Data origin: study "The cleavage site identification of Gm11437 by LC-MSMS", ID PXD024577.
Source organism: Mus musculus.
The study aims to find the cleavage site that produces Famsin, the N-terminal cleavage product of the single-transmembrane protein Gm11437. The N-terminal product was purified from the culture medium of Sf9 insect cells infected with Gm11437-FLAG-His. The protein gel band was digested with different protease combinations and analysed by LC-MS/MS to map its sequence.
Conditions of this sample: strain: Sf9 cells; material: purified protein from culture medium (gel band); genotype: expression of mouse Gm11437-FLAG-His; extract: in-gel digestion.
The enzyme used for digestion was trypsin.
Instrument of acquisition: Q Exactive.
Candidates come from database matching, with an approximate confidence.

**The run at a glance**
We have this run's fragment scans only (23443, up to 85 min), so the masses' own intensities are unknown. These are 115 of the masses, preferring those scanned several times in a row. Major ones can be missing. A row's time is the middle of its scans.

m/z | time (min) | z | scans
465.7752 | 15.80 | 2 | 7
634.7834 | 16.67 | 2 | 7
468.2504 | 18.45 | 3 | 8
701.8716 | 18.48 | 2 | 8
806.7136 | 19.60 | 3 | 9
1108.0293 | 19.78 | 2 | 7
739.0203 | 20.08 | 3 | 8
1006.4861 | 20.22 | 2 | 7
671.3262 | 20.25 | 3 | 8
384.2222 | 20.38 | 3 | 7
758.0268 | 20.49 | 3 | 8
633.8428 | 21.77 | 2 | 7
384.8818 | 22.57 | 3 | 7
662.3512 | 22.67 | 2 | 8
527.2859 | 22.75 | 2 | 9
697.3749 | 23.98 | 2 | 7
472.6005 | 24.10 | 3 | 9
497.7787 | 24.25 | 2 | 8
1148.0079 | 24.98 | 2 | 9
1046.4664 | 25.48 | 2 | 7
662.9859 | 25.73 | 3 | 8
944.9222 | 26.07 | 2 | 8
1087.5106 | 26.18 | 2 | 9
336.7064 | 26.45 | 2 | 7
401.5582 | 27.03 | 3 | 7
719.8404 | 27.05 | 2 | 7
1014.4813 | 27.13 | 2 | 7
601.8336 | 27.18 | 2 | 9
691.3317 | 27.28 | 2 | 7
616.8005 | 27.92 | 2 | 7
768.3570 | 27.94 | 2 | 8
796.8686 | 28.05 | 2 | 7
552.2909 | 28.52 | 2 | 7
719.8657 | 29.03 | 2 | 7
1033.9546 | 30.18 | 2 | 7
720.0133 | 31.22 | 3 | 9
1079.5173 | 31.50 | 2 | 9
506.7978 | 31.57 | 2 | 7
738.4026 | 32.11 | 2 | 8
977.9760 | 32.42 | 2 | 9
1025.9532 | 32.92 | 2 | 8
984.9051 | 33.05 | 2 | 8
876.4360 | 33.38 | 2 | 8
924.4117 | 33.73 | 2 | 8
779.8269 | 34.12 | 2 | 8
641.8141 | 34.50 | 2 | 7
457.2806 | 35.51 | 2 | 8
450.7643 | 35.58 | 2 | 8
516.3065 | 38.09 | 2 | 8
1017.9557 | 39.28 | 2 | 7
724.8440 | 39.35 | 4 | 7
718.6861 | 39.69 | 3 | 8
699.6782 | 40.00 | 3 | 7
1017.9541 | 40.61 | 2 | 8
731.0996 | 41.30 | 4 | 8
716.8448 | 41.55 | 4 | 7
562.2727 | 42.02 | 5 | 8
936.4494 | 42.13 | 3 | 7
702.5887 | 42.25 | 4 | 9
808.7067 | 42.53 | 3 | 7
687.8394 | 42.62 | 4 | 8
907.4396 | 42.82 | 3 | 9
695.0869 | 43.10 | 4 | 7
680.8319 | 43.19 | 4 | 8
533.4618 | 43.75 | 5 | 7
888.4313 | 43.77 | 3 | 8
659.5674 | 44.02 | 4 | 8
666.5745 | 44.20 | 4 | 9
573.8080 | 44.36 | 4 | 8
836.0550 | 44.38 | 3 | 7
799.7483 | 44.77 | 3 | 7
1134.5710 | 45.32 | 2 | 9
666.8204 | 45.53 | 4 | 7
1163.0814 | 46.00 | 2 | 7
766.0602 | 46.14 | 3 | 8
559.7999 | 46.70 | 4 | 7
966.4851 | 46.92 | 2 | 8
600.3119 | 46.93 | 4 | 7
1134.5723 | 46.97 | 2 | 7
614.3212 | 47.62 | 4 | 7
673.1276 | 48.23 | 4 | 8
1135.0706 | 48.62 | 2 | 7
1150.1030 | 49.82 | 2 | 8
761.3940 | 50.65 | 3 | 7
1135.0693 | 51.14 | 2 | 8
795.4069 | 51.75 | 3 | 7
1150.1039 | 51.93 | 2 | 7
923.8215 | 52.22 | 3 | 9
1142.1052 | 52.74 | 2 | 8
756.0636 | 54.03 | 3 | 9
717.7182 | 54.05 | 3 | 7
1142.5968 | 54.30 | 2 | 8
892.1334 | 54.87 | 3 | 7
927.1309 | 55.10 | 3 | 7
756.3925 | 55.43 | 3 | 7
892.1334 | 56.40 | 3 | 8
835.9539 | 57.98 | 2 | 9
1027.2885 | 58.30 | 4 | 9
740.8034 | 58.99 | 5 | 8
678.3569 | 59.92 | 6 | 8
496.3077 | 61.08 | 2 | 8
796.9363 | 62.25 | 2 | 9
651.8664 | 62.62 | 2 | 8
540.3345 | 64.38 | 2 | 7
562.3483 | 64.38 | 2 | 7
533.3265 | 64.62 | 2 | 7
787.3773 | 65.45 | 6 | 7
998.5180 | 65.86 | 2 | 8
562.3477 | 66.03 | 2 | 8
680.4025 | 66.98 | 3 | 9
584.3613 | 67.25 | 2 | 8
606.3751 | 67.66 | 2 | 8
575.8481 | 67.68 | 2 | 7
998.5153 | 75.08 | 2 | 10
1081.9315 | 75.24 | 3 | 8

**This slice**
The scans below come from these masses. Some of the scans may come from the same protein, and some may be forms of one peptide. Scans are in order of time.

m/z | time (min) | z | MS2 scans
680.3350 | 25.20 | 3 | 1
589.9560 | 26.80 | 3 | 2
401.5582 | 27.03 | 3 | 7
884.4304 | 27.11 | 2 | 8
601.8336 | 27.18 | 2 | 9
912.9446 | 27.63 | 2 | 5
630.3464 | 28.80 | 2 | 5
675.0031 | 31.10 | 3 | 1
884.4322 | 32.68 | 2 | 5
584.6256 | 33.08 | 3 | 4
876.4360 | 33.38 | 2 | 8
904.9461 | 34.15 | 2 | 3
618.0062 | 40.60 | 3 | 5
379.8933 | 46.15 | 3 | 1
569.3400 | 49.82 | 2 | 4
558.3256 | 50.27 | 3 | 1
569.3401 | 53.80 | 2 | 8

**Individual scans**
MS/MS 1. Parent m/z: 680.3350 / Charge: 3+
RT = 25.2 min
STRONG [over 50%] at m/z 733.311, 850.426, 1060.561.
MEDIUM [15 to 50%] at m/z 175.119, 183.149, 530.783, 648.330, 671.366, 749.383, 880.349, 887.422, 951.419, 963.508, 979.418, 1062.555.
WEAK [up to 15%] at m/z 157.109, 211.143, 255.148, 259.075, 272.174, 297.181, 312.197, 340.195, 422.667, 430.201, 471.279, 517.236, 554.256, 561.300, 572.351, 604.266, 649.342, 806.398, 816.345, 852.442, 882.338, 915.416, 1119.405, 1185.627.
Proposed peptide: DRSASSEM[Oxidation]VPITTSSTTPR, near certain, 99%
Peak identities: 175.119 y1 +R, 272.174 y2 +P, 561.300 y5 +STT, 648.330 y6 +S, 749.383 y7 +T, 850.426 y8 +T, 963.508 y9 +I, 1060.561 y10 +P, 530.783 y10++, 430.201 b4, 517.236 b5 +S, 604.266 b6 +S, 733.311 b7 +E, 880.349 b8 +M[Oxidation], 979.418 b9 +V, 157.109 y1-H2O, 255.148 y2-NH3, 816.345 b8-CH4SO, 915.416 b9-CH4SO, 951.419 a9, 183.149 internal PI-CO, 211.143 internal PI

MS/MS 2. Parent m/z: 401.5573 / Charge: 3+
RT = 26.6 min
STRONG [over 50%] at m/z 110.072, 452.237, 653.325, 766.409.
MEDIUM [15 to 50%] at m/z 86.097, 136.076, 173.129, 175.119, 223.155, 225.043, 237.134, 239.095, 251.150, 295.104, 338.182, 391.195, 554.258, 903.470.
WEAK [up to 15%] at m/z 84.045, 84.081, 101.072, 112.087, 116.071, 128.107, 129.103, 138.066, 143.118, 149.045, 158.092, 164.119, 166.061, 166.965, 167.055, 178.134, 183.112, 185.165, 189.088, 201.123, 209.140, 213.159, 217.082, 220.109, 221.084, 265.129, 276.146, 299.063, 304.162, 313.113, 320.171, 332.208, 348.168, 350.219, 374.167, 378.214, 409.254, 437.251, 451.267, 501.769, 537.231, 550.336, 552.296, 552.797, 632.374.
Proposed peptide: VTVHLVYSER, near certain, 99%
Peak identities: 175.119 y1 +R, 304.162 y2 +E, 391.195 y3 +S, 554.258 y4 +Y, 653.325 y5 +V, 766.409 y6 +L, 903.470 y7 +H, 452.237 y7++, 501.769 y8++ +V, 552.296 y9++ +T, 201.123 b2 +VT, 437.251 b4 +VH, 550.336 b5 +L, 158.092 y1-NH3, 374.167 y3-NH3, 537.231 y4-NH3, 183.112 b2-H2O, 173.129 a2, 409.254 a4, 185.165 internal LV-CO, 189.088 internal SE-CO, 209.140 internal VH-CO, 213.159 internal LV, 217.082 internal SE, 223.155 internal HL-CO, 237.134 internal VH, 251.150 internal HL, 320.171 internal TVH-H2O, 338.182 internal TVH, 350.219 internal VHL, 451.267 internal TVHL, 84.045 E-H2O immonium, 86.097 L/I immonium, 110.072 H immonium, 112.087 R-NH3 immonium, 136.076 Y immonium, 552.797 y9++ isotope

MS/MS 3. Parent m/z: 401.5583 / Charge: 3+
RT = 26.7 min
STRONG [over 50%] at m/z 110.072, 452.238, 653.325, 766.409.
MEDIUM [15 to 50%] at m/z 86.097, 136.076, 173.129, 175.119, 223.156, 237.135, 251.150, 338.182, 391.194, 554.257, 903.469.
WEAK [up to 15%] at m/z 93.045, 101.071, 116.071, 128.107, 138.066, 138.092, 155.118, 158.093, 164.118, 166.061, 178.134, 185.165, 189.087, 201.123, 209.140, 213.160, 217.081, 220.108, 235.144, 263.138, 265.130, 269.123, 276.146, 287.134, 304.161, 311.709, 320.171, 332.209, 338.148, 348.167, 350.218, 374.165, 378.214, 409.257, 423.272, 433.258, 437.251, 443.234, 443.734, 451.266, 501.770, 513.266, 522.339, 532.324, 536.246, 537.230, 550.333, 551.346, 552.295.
The same precursor as scan 2 and at about the same time. The peaks in common include that scan's y3, y4, y5, y6, y7, y7++, y8++ and y9++.
Proposed peptide: VTVHLVYSER, near certain, 99%
Peak identities: 175.119 y1 +R, 304.161 y2 +E, 391.194 y3 +S, 554.257 y4 +Y, 653.325 y5 +V, 766.409 y6 +L, 903.469 y7 +H, 452.238 y7++, 501.770 y8++ +V, 552.295 y9++ +T, 201.123 b2 +VT, 437.251 b4 +VH, 550.333 b5 +L, 158.093 y1-NH3, 287.134 y2-NH3, 374.165 y3-NH3, 536.246 y4-H2O, 537.230 y4-NH3, 443.234 y7-H2O++, 532.324 b5-H2O, 173.129 a2, 409.257 a4, 522.339 a5, 185.165 internal LV-CO, 189.087 internal SE-CO, 209.140 internal VH-CO, 213.160 internal LV, 217.081 internal SE, 223.156 internal HL-CO, 235.144 internal VY-CO, 237.135 internal VH, 251.150 internal HL, 263.138 internal VY, 320.171 internal TVH-H2O, 338.182 internal TVH, 350.218 internal VHL, 451.266 internal TVHL, 86.097 L/I immonium, 110.072 H immonium, 136.076 Y immonium

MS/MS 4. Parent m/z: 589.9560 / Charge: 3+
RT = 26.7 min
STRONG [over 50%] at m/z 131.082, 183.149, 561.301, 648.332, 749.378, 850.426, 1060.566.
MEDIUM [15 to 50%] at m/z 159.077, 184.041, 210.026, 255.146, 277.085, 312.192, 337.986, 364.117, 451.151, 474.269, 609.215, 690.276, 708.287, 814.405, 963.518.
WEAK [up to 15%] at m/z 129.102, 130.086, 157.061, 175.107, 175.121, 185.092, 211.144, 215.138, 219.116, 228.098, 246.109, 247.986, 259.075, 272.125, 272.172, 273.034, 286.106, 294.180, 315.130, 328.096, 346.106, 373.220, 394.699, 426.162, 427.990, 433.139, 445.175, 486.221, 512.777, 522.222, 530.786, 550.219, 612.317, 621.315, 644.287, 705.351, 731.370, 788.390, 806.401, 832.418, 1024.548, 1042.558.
Against scan 1, this peptide measures about 271.14 Da lighter. Recurring here: that scan's y2, y5, y6, y7, y8, y9, y10 and y10++. Shifted by that mass: scan 1's b8 to 609.215 (b6 here), b9 to 708.287 (b7 here).
Proposed peptide: SASSEM[Oxidation]VPITTSSTTPR, near certain, 99%
Peak identities: 175.121 y1 +R, 272.172 y2 +P, 373.220 y3 +T, 474.269 y4 +T, 561.301 y5 +S, 648.332 y6 +S, 749.378 y7 +T, 850.426 y8 +T, 963.518 y9 +I, 1060.566 y10 +P, 530.786 y10++, 159.077 b2 +SA, 246.109 b3 +S, 609.215 b6 +SEM[Oxidation], 708.287 b7 +V, 255.146 y2-NH3, 731.370 y7-H2O, 832.418 y8-H2O, 1042.558 y10-H2O, 228.098 b3-H2O, 315.130 b4-H2O, 644.287 b7-CH4SO, 690.276 b7-H2O, 131.082 a2, 183.149 internal PI-CO, 211.144 internal PI, 215.138 internal IT, 259.075 internal EM[Oxidation]-H2O, 277.085 internal EM[Oxidation], 294.180 internal PIT-H2O, 312.192 internal PIT, 346.106 internal SEM[Oxidation]-H2O, 364.117 internal SEM[Oxidation], 451.151 internal SSEM[Oxidation]

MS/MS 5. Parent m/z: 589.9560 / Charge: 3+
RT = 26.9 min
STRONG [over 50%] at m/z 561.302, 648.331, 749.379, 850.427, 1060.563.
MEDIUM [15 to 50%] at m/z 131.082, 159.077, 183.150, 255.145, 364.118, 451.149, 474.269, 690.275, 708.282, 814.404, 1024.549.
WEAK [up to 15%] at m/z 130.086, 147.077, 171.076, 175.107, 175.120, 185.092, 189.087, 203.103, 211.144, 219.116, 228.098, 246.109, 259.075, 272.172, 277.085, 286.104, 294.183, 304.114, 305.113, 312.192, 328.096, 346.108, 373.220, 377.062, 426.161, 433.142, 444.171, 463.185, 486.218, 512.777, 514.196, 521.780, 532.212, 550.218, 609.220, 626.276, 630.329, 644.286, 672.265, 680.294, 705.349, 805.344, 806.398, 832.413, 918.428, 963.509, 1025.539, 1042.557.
Same precursor as scan 4 and at about the same time. Shared peaks include that scan's y3, y4, y5, y6, y7, y8, y9 and y10.
Proposed peptide: SASSEM[Oxidation]VPITTSSTTPR, near certain, 99%
Peak identities: 175.120 y1 +R, 272.172 y2 +P, 373.220 y3 +T, 474.269 y4 +T, 561.302 y5 +S, 648.331 y6 +S, 749.379 y7 +T, 850.427 y8 +T, 963.509 y9 +I, 1060.563 y10 +P, 159.077 b2 +SA, 246.109 b3 +S, 609.220 b6 +SEM[Oxidation], 708.282 b7 +V, 805.344 b8 +P, 918.428 b9 +I, 255.145 y2-NH3, 630.329 y6-H2O, 832.413 y8-H2O, 1042.557 y10-H2O, 521.780 y10-H2O++, 228.098 b3-H2O, 444.171 b5-H2O, 644.286 b7-CH4SO, 690.275 b7-H2O, 131.082 a2, 680.294 a7, 171.076 internal TS-H2O, 175.107 internal TT-CO, 183.150 internal PI-CO, 185.092 internal TT-H2O, 189.087 internal TS, 203.103 internal TT, 211.144 internal PI, 259.075 internal EM[Oxidation]-H2O, 277.085 internal EM[Oxidation], 286.104 internal SSE-H2O, 294.183 internal PIT-H2O, 304.114 internal SSE, 312.192 internal PIT, 346.108 internal SEM[Oxidation]-H2O, 364.118 internal SEM[Oxidation], 451.149 internal SSEM[Oxidation], 463.185 internal SEM[Oxidation]V

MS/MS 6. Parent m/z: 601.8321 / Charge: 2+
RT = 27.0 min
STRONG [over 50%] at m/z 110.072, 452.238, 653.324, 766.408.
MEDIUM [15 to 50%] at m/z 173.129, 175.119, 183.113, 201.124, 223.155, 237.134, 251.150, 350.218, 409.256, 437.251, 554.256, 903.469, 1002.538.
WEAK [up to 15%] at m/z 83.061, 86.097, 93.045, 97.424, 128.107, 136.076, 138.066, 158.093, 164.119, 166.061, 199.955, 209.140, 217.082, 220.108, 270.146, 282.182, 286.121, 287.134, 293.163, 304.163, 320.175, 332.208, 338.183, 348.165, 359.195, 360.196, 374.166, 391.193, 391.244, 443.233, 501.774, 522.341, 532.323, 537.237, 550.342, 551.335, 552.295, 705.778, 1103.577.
The same neutral mass as scan 2, in a different charge state and at about the same time. The peaks in common include that scan's y3, y4, y5, y6, y7, y7++, y8++ and y9++.
Proposed peptide: VTVHLVYSER, near certain, 99%
Peak identities: 175.119 y1 +R, 304.163 y2 +E, 391.193 y3 +S, 554.256 y4 +Y, 653.324 y5 +V, 766.408 y6 +L, 903.469 y7 +H, 452.238 y7++, 1002.538 y8 +V, 501.774 y8++, 1103.577 y9 +T, 552.295 y9++, 201.124 b2 +VT, 437.251 b4 +VH, 158.093 y1-NH3, 287.134 y2-NH3, 374.166 y3-NH3, 443.233 y7-H2O++, 183.113 b2-H2O, 282.182 b3-H2O, 532.323 b5-H2O, 173.129 a2, 409.256 a4, 209.140 internal VH-CO, 217.082 internal SE, 223.155 internal HL-CO, 237.134 internal VH, 251.150 internal HL, 338.183 internal TVH, 350.218 internal VHL, 86.097 L/I immonium, 110.072 H immonium, 136.076 Y immonium

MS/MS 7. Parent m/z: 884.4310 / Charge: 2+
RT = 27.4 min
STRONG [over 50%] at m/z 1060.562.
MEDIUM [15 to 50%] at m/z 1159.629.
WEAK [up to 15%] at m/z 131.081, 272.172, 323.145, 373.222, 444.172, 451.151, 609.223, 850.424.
The same neutral mass as scan 4, in a different charge state. Recurring here: scan 4's b6, y2, y3, y8 and y10.
Proposed peptide: SASSEM[Oxidation]VPITTSSTTPR, very likely, 90%
Peak identities: 272.172 y2 +PR, 373.222 y3 +T, 850.424 y8, 1060.562 y10 +PI, 1159.629 y11 +V, 609.223 b6, 444.172 b5-H2O, 131.081 a2, 451.151 internal SSEM[Oxidation]

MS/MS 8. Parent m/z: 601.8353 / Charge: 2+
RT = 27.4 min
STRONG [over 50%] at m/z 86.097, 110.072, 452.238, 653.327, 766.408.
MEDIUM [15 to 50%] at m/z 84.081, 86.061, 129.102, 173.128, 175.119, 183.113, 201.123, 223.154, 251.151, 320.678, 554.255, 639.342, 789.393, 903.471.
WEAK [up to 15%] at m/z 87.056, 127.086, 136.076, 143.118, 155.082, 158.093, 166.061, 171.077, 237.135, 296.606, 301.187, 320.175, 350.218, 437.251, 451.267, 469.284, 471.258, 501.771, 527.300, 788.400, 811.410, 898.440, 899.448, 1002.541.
Same neutral mass as scan 3, at another charge. Recurring here: scan 3's b4, y1, y4, y5, y6, y7, y7++ and y8++.
Proposed peptide: VTVHLVYSER, near certain, 99%
Peak identities: 175.119 y1 +R, 554.255 y4 +YSE, 653.327 y5 +V, 766.408 y6 +L, 903.471 y7 +H, 452.238 y7++, 1002.541 y8 +V, 501.771 y8++, 201.123 b2 +VT, 437.251 b4 +VH, 158.093 y1-NH3, 183.113 b2-H2O, 173.128 a2, 223.154 internal HL-CO, 237.135 internal VH, 251.151 internal HL, 350.218 internal VHL, 451.267 internal TVHL, 86.097 L/I immonium, 110.072 H immonium, 136.076 Y immonium

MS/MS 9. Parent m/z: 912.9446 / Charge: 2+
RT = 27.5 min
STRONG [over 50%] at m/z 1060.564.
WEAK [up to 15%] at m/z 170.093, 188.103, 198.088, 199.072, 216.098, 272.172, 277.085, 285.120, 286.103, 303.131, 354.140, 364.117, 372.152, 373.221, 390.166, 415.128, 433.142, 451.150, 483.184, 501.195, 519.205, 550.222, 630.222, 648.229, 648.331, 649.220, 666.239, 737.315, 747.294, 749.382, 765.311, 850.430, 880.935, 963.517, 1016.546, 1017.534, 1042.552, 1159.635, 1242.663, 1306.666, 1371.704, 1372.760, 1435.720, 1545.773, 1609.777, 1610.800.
Relative to scan 7, the neutral mass is about 57.03 Da heavier. The peaks in common include that scan's y2, y3, y8, y10 and y11. Moved by the same mass: that scan's b6 to 666.239.
Proposed peptide: [Carbamidomethyl]-SASSEM[Oxidation]VPITTSSTTPR, likely, 70% / other, long shot, 30%
Peak identities: 272.172 y2 +PR, 373.221 y3 +T, 648.331 y6 +SST, 749.382 y7 +T, 850.430 y8 +T, 963.517 y9 +I, 1060.564 y10 +P, 1159.635 y11 +V, 1306.666 y12 +M[Oxidation], 1435.720 y13 +E, 1609.777 y15 +SS, 216.098 b2 +[Carbamidomethyl]-SA, 303.131 b3 +S, 390.166 b4 +S, 519.205 b5 +E, 666.239 b6 +M[Oxidation], 765.311 b7 +V, 1042.552 y10-H2O, 1545.773 y15-CH4SO, 198.088 b2-H2O, 285.120 b3-H2O, 372.152 b4-H2O, 501.195 b5-H2O, 648.229 b6-H2O, 747.294 b7-H2O, 188.103 a2, 737.315 a7, 880.935 precursor-CH4SO++, 277.085 internal EM[Oxidation], 364.117 internal SEM[Oxidation], 451.150 internal SSEM[Oxidation]

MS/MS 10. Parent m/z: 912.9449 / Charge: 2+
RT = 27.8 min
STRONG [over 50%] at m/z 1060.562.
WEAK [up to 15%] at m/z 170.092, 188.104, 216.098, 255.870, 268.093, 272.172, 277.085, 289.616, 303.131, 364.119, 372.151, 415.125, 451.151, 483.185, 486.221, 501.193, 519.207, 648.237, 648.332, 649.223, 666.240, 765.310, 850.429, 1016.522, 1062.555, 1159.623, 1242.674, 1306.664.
Compared with scan 7, the neutral mass is about 57.03 Da heavier. The peaks in common include that scan's y2, y8, y10 and y11. Shifted by that mass: scan 7's b6 to 666.240.
Proposed peptide: [Carbamidomethyl]-SASSEM[Oxidation]VPITTSSTTPR, likely, 65% / other, long shot, 35%
Peak identities: 272.172 y2 +PR, 648.332 y6, 850.429 y8 +TT, 1060.562 y10 +PI, 1159.623 y11 +V, 1306.664 y12 +M[Oxidation], 216.098 b2 +[Carbamidomethyl]-SA, 303.131 b3 +S, 519.207 b5 +SE, 666.240 b6 +M[Oxidation], 765.310 b7 +V, 1242.674 y12-CH4SO, 372.151 b4-H2O, 501.193 b5-H2O, 648.237 b6-H2O, 188.104 a2, 277.085 internal EM[Oxidation], 364.119 internal SEM[Oxidation], 451.151 internal SSEM[Oxidation]

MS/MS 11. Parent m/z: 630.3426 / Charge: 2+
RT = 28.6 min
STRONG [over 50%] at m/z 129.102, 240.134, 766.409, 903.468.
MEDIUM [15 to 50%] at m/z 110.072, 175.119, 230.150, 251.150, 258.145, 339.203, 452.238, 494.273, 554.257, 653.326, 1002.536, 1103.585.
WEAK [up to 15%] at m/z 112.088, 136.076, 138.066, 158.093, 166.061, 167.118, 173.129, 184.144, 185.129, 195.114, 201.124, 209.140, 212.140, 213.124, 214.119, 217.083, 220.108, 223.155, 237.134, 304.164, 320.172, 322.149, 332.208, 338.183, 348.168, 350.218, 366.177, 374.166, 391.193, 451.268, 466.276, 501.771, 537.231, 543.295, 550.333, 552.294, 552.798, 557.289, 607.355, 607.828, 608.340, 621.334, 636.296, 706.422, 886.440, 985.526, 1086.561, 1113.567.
Against scan 8, the neutral mass is about 57.01 Da heavier. Recurring here: scan 8's y1, y4, y5, y6, y7, y7++, y8 and y8++. Shifted by that mass: scan 8's b2 to 258.145, b4 to 494.273.
Proposed peptide: [Carbamidomethyl]-VTVHLVYSER, very likely, 85% / other, long shot, 15%
Peak identities: 175.119 y1 +R, 304.164 y2 +E, 391.193 y3 +S, 554.257 y4 +Y, 653.326 y5 +V, 766.409 y6 +L, 903.468 y7 +H, 452.238 y7++, 1002.536 y8 +V, 501.771 y8++, 1103.585 y9 +T, 552.294 y9++, 258.145 b2 +[Carbamidomethyl]-VT, 494.273 b4 +VH, 607.355 b5 +L, 706.422 b6 +V, 158.093 y1-NH3, 374.166 y3-NH3, 537.231 y4-NH3, 636.296 y5-NH3, 886.440 y7-NH3, 1086.561 y9-NH3, 240.134 b2-H2O, 339.203 b3-H2O, 129.102 a1, 230.150 a2, 466.276 a4, 621.334 precursor-H2O++, 173.129 internal TV-CO, 201.124 internal TV, 209.140 internal VH-CO, 217.083 internal SE, 223.155 internal HL-CO, 237.134 internal VH, 251.150 internal HL, 320.172 internal TVH-H2O, 338.183 internal TVH, 350.218 internal VHL, 451.268 internal TVHL, 110.072 H immonium, 112.088 R-NH3 immonium, 136.076 Y immonium, 552.798 y9++ isotope

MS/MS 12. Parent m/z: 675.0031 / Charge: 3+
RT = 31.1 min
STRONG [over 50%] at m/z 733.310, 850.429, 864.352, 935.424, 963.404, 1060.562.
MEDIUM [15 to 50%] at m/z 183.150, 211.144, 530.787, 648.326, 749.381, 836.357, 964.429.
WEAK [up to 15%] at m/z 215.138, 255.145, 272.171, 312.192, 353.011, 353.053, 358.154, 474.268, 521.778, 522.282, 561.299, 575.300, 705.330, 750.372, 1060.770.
Compared with scan 1, the neutral mass is about 16.00 Da lighter. Recurring here: scan 1's b7, y2, y5, y6, y7, y8, y10 and y10++. Moved by the same mass: that scan's b8 to 864.352, b9 to 963.404.
Proposed peptide: DRSASSEMVPITTSSTTPR, near certain, 99%
Peak identities: 272.171 y2 +PR, 474.268 y4 +TT, 561.299 y5 +S, 648.326 y6 +S, 749.381 y7 +T, 850.429 y8 +T, 1060.562 y10 +PI, 530.787 y10++, 733.310 b7, 864.352 b8 +M, 963.404 b9 +V, 255.145 y2-NH3, 521.778 y10-H2O++, 522.282 y10-NH3++, 358.154 b7-H2O++, 836.357 a8, 935.424 a9, 183.150 internal PI-CO, 211.144 internal PI, 215.138 internal IT, 312.192 internal PIT

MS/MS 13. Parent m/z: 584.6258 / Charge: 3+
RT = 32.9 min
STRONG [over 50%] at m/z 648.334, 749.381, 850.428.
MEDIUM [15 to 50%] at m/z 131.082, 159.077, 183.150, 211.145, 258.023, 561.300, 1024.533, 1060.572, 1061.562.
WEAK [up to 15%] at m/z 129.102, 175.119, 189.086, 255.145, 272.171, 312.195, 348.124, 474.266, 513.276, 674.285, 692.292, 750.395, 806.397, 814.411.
Relative to scan 4, the neutral mass is about 15.99 Da lighter. Shared peaks include that scan's y1, y2, y4, y5, y6, y7, y8 and y10. Shifted by that mass: scan 4's b7 to 692.292.
Proposed peptide: SASSEMVPITTSSTTPR, near certain, 99%
Peak identities: 175.119 y1 +R, 272.171 y2 +P, 474.266 y4 +TT, 561.300 y5 +S, 648.334 y6 +S, 749.381 y7 +T, 850.428 y8 +T, 1060.572 y10 +PI, 159.077 b2 +SA, 692.292 b7, 255.145 y2-NH3, 674.285 b7-H2O, 131.082 a2, 183.150 internal PI-CO, 189.086 internal TS, 211.145 internal PI, 312.195 internal PIT, 348.124 internal SEM

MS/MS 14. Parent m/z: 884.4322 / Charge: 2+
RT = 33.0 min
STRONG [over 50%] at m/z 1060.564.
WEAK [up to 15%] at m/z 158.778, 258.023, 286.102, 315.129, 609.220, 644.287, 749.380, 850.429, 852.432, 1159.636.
The same precursor as scan 7, but 6 min later. Shared peaks include that scan's b6, y8, y10 and y11.
Proposed peptide: SASSEM[Oxidation]VPITTSSTTPR, very likely, 90%
Peak identities: 749.380 y7, 850.429 y8 +T, 1060.564 y10 +PI, 1159.636 y11 +V, 609.220 b6, 315.129 b4-H2O, 644.287 b7-CH4SO, 852.432 precursor-CH4SO++

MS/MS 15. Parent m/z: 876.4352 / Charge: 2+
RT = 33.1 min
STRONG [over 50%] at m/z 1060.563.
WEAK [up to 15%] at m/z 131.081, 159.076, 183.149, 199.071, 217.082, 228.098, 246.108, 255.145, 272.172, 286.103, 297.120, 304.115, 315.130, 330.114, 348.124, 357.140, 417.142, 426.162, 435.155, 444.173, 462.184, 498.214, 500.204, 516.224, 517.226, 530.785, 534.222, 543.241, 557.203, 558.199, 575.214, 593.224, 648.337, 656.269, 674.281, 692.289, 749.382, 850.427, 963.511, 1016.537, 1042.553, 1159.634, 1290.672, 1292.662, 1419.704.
The same neutral mass as scan 13, at another charge and at about the same time. The peaks in common include that scan's b2, b7, y2, y6, y7, y8 and y10.
Proposed peptide: SASSEMVPITTSSTTPR, near certain, 99%
Peak identities: 272.172 y2 +PR, 648.337 y6, 749.382 y7 +T, 850.427 y8 +T, 963.511 y9 +I, 1060.563 y10 +P, 530.785 y10++, 1159.634 y11 +V, 1290.672 y12 +M, 1419.704 y13 +E, 159.076 b2 +SA, 246.108 b3 +S, 462.184 b5 +SE, 593.224 b6 +M, 692.289 b7 +V, 255.145 y2-NH3, 1042.553 y10-H2O, 228.098 b3-H2O, 315.130 b4-H2O, 444.173 b5-H2O, 575.214 b6-H2O, 674.281 b7-H2O, 131.081 a2, 199.071 internal SE-H2O, 217.082 internal SE, 286.103 internal SSE-H2O, 304.115 internal SSE, 330.114 internal SEM-H2O, 348.124 internal SEM, 435.155 internal SSEM

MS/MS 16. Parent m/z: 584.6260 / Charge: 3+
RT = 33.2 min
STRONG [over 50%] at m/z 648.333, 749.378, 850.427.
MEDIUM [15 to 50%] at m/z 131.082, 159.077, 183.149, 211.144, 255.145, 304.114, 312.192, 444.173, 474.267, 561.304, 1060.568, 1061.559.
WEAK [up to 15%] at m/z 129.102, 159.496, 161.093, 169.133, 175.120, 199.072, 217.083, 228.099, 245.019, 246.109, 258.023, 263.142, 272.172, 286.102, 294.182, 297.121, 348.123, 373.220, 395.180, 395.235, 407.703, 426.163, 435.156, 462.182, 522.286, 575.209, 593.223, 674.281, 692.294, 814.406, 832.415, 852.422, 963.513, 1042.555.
The same neutral mass as scan 15, at another charge and at about the same time. The peaks in common include scan 15's b6, b7, y2, y6, y7, y8, y9 and y10.
Proposed peptide: SASSEMVPITTSSTTPR, near certain, 99%
Peak identities: 175.120 y1 +R, 272.172 y2 +P, 373.220 y3 +T, 474.267 y4 +T, 561.304 y5 +S, 648.333 y6 +S, 749.378 y7 +T, 850.427 y8 +T, 963.513 y9 +I, 1060.568 y10 +P, 159.077 b2 +SA, 246.109 b3 +S, 462.182 b5 +SE, 593.223 b6 +M, 692.294 b7 +V, 255.145 y2-NH3, 832.415 y8-H2O, 1042.555 y10-H2O, 228.099 b3-H2O, 444.173 b5-H2O, 575.209 b6-H2O, 674.281 b7-H2O, 131.082 a2, 183.149 internal PI-CO, 199.072 internal SE-H2O, 211.144 internal PI, 217.083 internal SE, 286.102 internal SSE-H2O, 294.182 internal PIT-H2O, 304.114 internal SSE, 312.192 internal PIT, 348.123 internal SEM, 435.156 internal SSEM

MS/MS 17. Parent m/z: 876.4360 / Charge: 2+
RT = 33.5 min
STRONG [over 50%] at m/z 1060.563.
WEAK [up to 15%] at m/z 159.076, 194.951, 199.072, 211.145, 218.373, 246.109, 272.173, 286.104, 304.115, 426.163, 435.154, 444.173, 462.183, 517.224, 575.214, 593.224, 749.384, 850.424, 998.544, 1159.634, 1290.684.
The same neutral mass as scan 16, in a different charge state and at about the same time. Recurring here: that scan's b2, b3, b5, b6, y2, y7, y8 and y10.
Proposed peptide: SASSEMVPITTSSTTPR, near certain, 99%
Peak identities: 272.173 y2 +PR, 749.384 y7, 850.424 y8 +T, 1060.563 y10 +PI, 1159.634 y11 +V, 1290.684 y12 +M, 159.076 b2 +SA, 246.109 b3 +S, 462.183 b5 +SE, 593.224 b6 +M, 444.173 b5-H2O, 575.214 b6-H2O, 211.145 internal PI, 286.104 internal SSE-H2O, 304.115 internal SSE, 435.154 internal SSEM

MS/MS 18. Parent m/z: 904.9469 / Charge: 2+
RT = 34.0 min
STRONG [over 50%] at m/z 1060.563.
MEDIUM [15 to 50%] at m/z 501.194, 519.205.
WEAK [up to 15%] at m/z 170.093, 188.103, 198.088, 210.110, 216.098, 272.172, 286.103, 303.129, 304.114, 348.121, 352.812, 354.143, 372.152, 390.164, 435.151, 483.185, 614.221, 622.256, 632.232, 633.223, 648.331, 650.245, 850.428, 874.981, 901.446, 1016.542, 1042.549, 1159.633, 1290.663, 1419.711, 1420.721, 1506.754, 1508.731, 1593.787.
Compared with scan 17, the neutral mass is about 57.02 Da heavier. Recurring here: scan 17's y2, y8, y10, y11 and y12. Shifted by that mass: scan 17's b2 to 216.098, b3 to 303.129, b5 to 519.205, b6 to 650.245.
Proposed peptide: [Carbamidomethyl]-SASSEMVPITTSSTTPR, likely, 70% / other, long shot, 30%
Peak identities: 272.172 y2 +PR, 648.331 y6, 850.428 y8 +TT, 1060.563 y10 +PI, 1159.633 y11 +V, 1290.663 y12 +M, 1419.711 y13 +E, 1506.754 y14 +S, 1593.787 y15 +S, 216.098 b2 +[Carbamidomethyl]-SA, 303.129 b3 +S, 390.164 b4 +S, 519.205 b5 +E, 650.245 b6 +M, 1042.549 y10-H2O, 198.088 b2-H2O, 372.152 b4-H2O, 501.194 b5-H2O, 632.232 b6-H2O, 188.103 a2, 286.103 internal SSE-H2O, 304.114 internal SSE, 348.121 internal SEM, 1420.721 y13 isotope

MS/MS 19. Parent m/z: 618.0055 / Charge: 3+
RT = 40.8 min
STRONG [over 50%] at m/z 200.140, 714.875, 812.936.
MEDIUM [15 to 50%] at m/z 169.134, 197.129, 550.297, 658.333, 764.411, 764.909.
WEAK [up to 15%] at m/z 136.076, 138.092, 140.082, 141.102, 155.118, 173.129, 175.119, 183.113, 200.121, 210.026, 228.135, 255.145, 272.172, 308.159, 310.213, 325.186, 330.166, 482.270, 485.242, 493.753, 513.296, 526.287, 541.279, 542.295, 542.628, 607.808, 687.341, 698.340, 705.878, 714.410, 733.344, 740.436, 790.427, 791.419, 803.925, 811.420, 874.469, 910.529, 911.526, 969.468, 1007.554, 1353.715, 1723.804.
Proposed peptide: NLPVITDLPRN[Deamidated]STASPR, very likely, 90%
Peak identities: 175.119 y1 +R, 272.172 y2 +P, 733.344 y7, 493.753 y9++ +PR, 550.297 y10++ +L, 607.808 y11++ +D, 658.333 y12++ +T, 714.875 y13++ +I, 764.411 y14++ +V, 812.936 y15++ +P, 542.295 y15+++, 228.135 b2 +NL, 325.186 b3 +P, 255.145 y2-NH3, 969.468 y9-NH3, 485.242 y9-NH3++, 705.878 y13-H2O++, 803.925 y15-H2O++, 308.159 b3-NH3, 200.140 a2, 169.134 internal PV-CO, 197.129 internal PV, 310.213 internal LPV, 330.166 internal ITD, 482.270 internal DLPR, 526.287 internal PVITD, 542.628 y15+++ isotope, 764.909 y14++ isotope

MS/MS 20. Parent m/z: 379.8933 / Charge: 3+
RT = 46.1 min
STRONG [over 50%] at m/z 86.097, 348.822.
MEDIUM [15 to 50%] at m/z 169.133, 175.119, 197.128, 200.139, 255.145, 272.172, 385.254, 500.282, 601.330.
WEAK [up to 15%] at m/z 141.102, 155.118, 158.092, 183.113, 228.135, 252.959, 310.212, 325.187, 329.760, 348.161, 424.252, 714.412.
Against scan 19, the neutral mass is about 714.34 Da lighter. Recurring here: that scan's b2, b3, y1 and y2.
Proposed peptide: NLPVITDLPR, near certain, 99%
Peak identities: 175.119 y1 +R, 272.172 y2 +P, 385.254 y3 +L, 500.282 y4 +D, 601.330 y5 +T, 714.412 y6 +I, 228.135 b2 +NL, 325.187 b3 +P, 424.252 b4 +V, 158.092 y1-NH3, 255.145 y2-NH3, 200.139 a2, 169.133 internal PV-CO, 197.128 internal PV, 310.212 internal LPV, 86.097 L/I immonium

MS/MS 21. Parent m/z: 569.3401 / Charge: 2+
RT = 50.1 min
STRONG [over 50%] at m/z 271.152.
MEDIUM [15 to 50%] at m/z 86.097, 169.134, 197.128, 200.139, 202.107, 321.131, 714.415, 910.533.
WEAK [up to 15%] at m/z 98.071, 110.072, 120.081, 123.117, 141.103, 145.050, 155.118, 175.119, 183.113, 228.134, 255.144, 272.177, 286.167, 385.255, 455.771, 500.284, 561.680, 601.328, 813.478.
Same neutral mass as scan 20, in a different charge state, but 4 min later. Recurring here: scan 20's b2, y1, y2, y3, y4, y5 and y6.
Proposed peptide: NLPVITDLPR, near certain, 99%
Peak identities: 175.119 y1 +R, 272.177 y2 +P, 385.255 y3 +L, 500.284 y4 +D, 601.328 y5 +T, 714.415 y6 +I, 813.478 y7 +V, 910.533 y8 +P, 455.771 y8++, 228.134 b2 +NL, 255.144 y2-NH3, 200.139 a2, 86.097 L/I immonium

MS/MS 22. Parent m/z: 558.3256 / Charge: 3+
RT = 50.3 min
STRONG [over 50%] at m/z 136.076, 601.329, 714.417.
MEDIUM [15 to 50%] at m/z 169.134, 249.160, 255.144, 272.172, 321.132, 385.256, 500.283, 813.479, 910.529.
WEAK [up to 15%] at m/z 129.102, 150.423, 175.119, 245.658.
Compared with scan 21, this peptide measures about 535.29 Da heavier. Shared peaks include that scan's y1, y2, y3, y4, y5, y6, y7 and y8.
Proposed peptide: YIMKNLPVITDLPR, near certain, 99%
Peak identities: 175.119 y1 +R, 272.172 y2 +P, 385.256 y3 +L, 500.283 y4 +D, 601.329 y5 +T, 714.417 y6 +I, 813.479 y7 +V, 910.529 y8 +P, 255.144 y2-NH3, 249.160 a2, 136.076 Y immonium

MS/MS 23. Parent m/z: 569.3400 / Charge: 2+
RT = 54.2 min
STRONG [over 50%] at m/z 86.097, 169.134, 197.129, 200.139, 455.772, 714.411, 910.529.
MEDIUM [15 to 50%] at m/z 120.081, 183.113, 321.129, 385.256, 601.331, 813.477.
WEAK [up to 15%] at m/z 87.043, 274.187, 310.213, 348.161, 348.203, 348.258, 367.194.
The same precursor as scan 21, but 4 min later. Recurring here: that scan's y3, y5, y6, y7, y8 and y8++.
Proposed peptide: NLPVITDLPR, near certain, 99%
Peak identities: 385.256 y3 +LPR, 601.331 y5 +TD, 714.411 y6 +I, 813.477 y7 +V, 910.529 y8 +P, 455.772 y8++, 200.139 a2, 169.134 internal PV-CO, 197.129 internal PV, 310.213 internal LPV, 86.097 L/I immonium

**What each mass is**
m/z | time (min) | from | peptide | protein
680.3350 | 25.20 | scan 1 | DRSASSEM[Oxidation]VPITTSSTTPR | Gm11437
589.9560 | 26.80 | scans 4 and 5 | SASSEM[Oxidation]VPITTSSTTPR | Gm11437
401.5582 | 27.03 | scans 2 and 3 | VTVHLVYSER | Gm11437
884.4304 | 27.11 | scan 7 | SASSEM[Oxidation]VPITTSSTTPR | Gm11437
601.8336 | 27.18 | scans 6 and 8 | VTVHLVYSER | Gm11437
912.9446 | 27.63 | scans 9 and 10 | [Carbamidomethyl]-SASSEM[Oxidation]VPITTSSTTPR (uncertain) | Gm11437, if the peptide is right
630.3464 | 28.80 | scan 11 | [Carbamidomethyl]-VTVHLVYSER | Gm11437
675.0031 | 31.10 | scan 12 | DRSASSEMVPITTSSTTPR | Gm11437
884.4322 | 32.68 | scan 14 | SASSEM[Oxidation]VPITTSSTTPR | Gm11437
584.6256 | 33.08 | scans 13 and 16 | SASSEMVPITTSSTTPR | Gm11437
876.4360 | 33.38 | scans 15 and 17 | SASSEMVPITTSSTTPR | Gm11437
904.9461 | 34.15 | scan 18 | [Carbamidomethyl]-SASSEMVPITTSSTTPR (uncertain) | Gm11437, if the peptide is right
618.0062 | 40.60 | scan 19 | NLPVITDLPRN[Deamidated]STASPR | Gm11437
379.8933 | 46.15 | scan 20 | NLPVITDLPR | Gm11437
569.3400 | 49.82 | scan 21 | NLPVITDLPR | Gm11437
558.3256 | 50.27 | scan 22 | YIMKNLPVITDLPR | Gm11437
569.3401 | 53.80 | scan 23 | NLPVITDLPR | Gm11437

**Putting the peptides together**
- Scans 1, 2, 3, 4, 5, 6, 7, 8, 11, 12, 13, 14, 15, 16, 17, 19, 20, 21, 22 and 23: 6 peptides of Uncharacterized protein C17orf78 homolog (Gm11437, Q5QR91). These scans cover residues 80-89, 95-115 and 147-165 of its 290 residues. Scans 9, 10 and 18 may belong here too.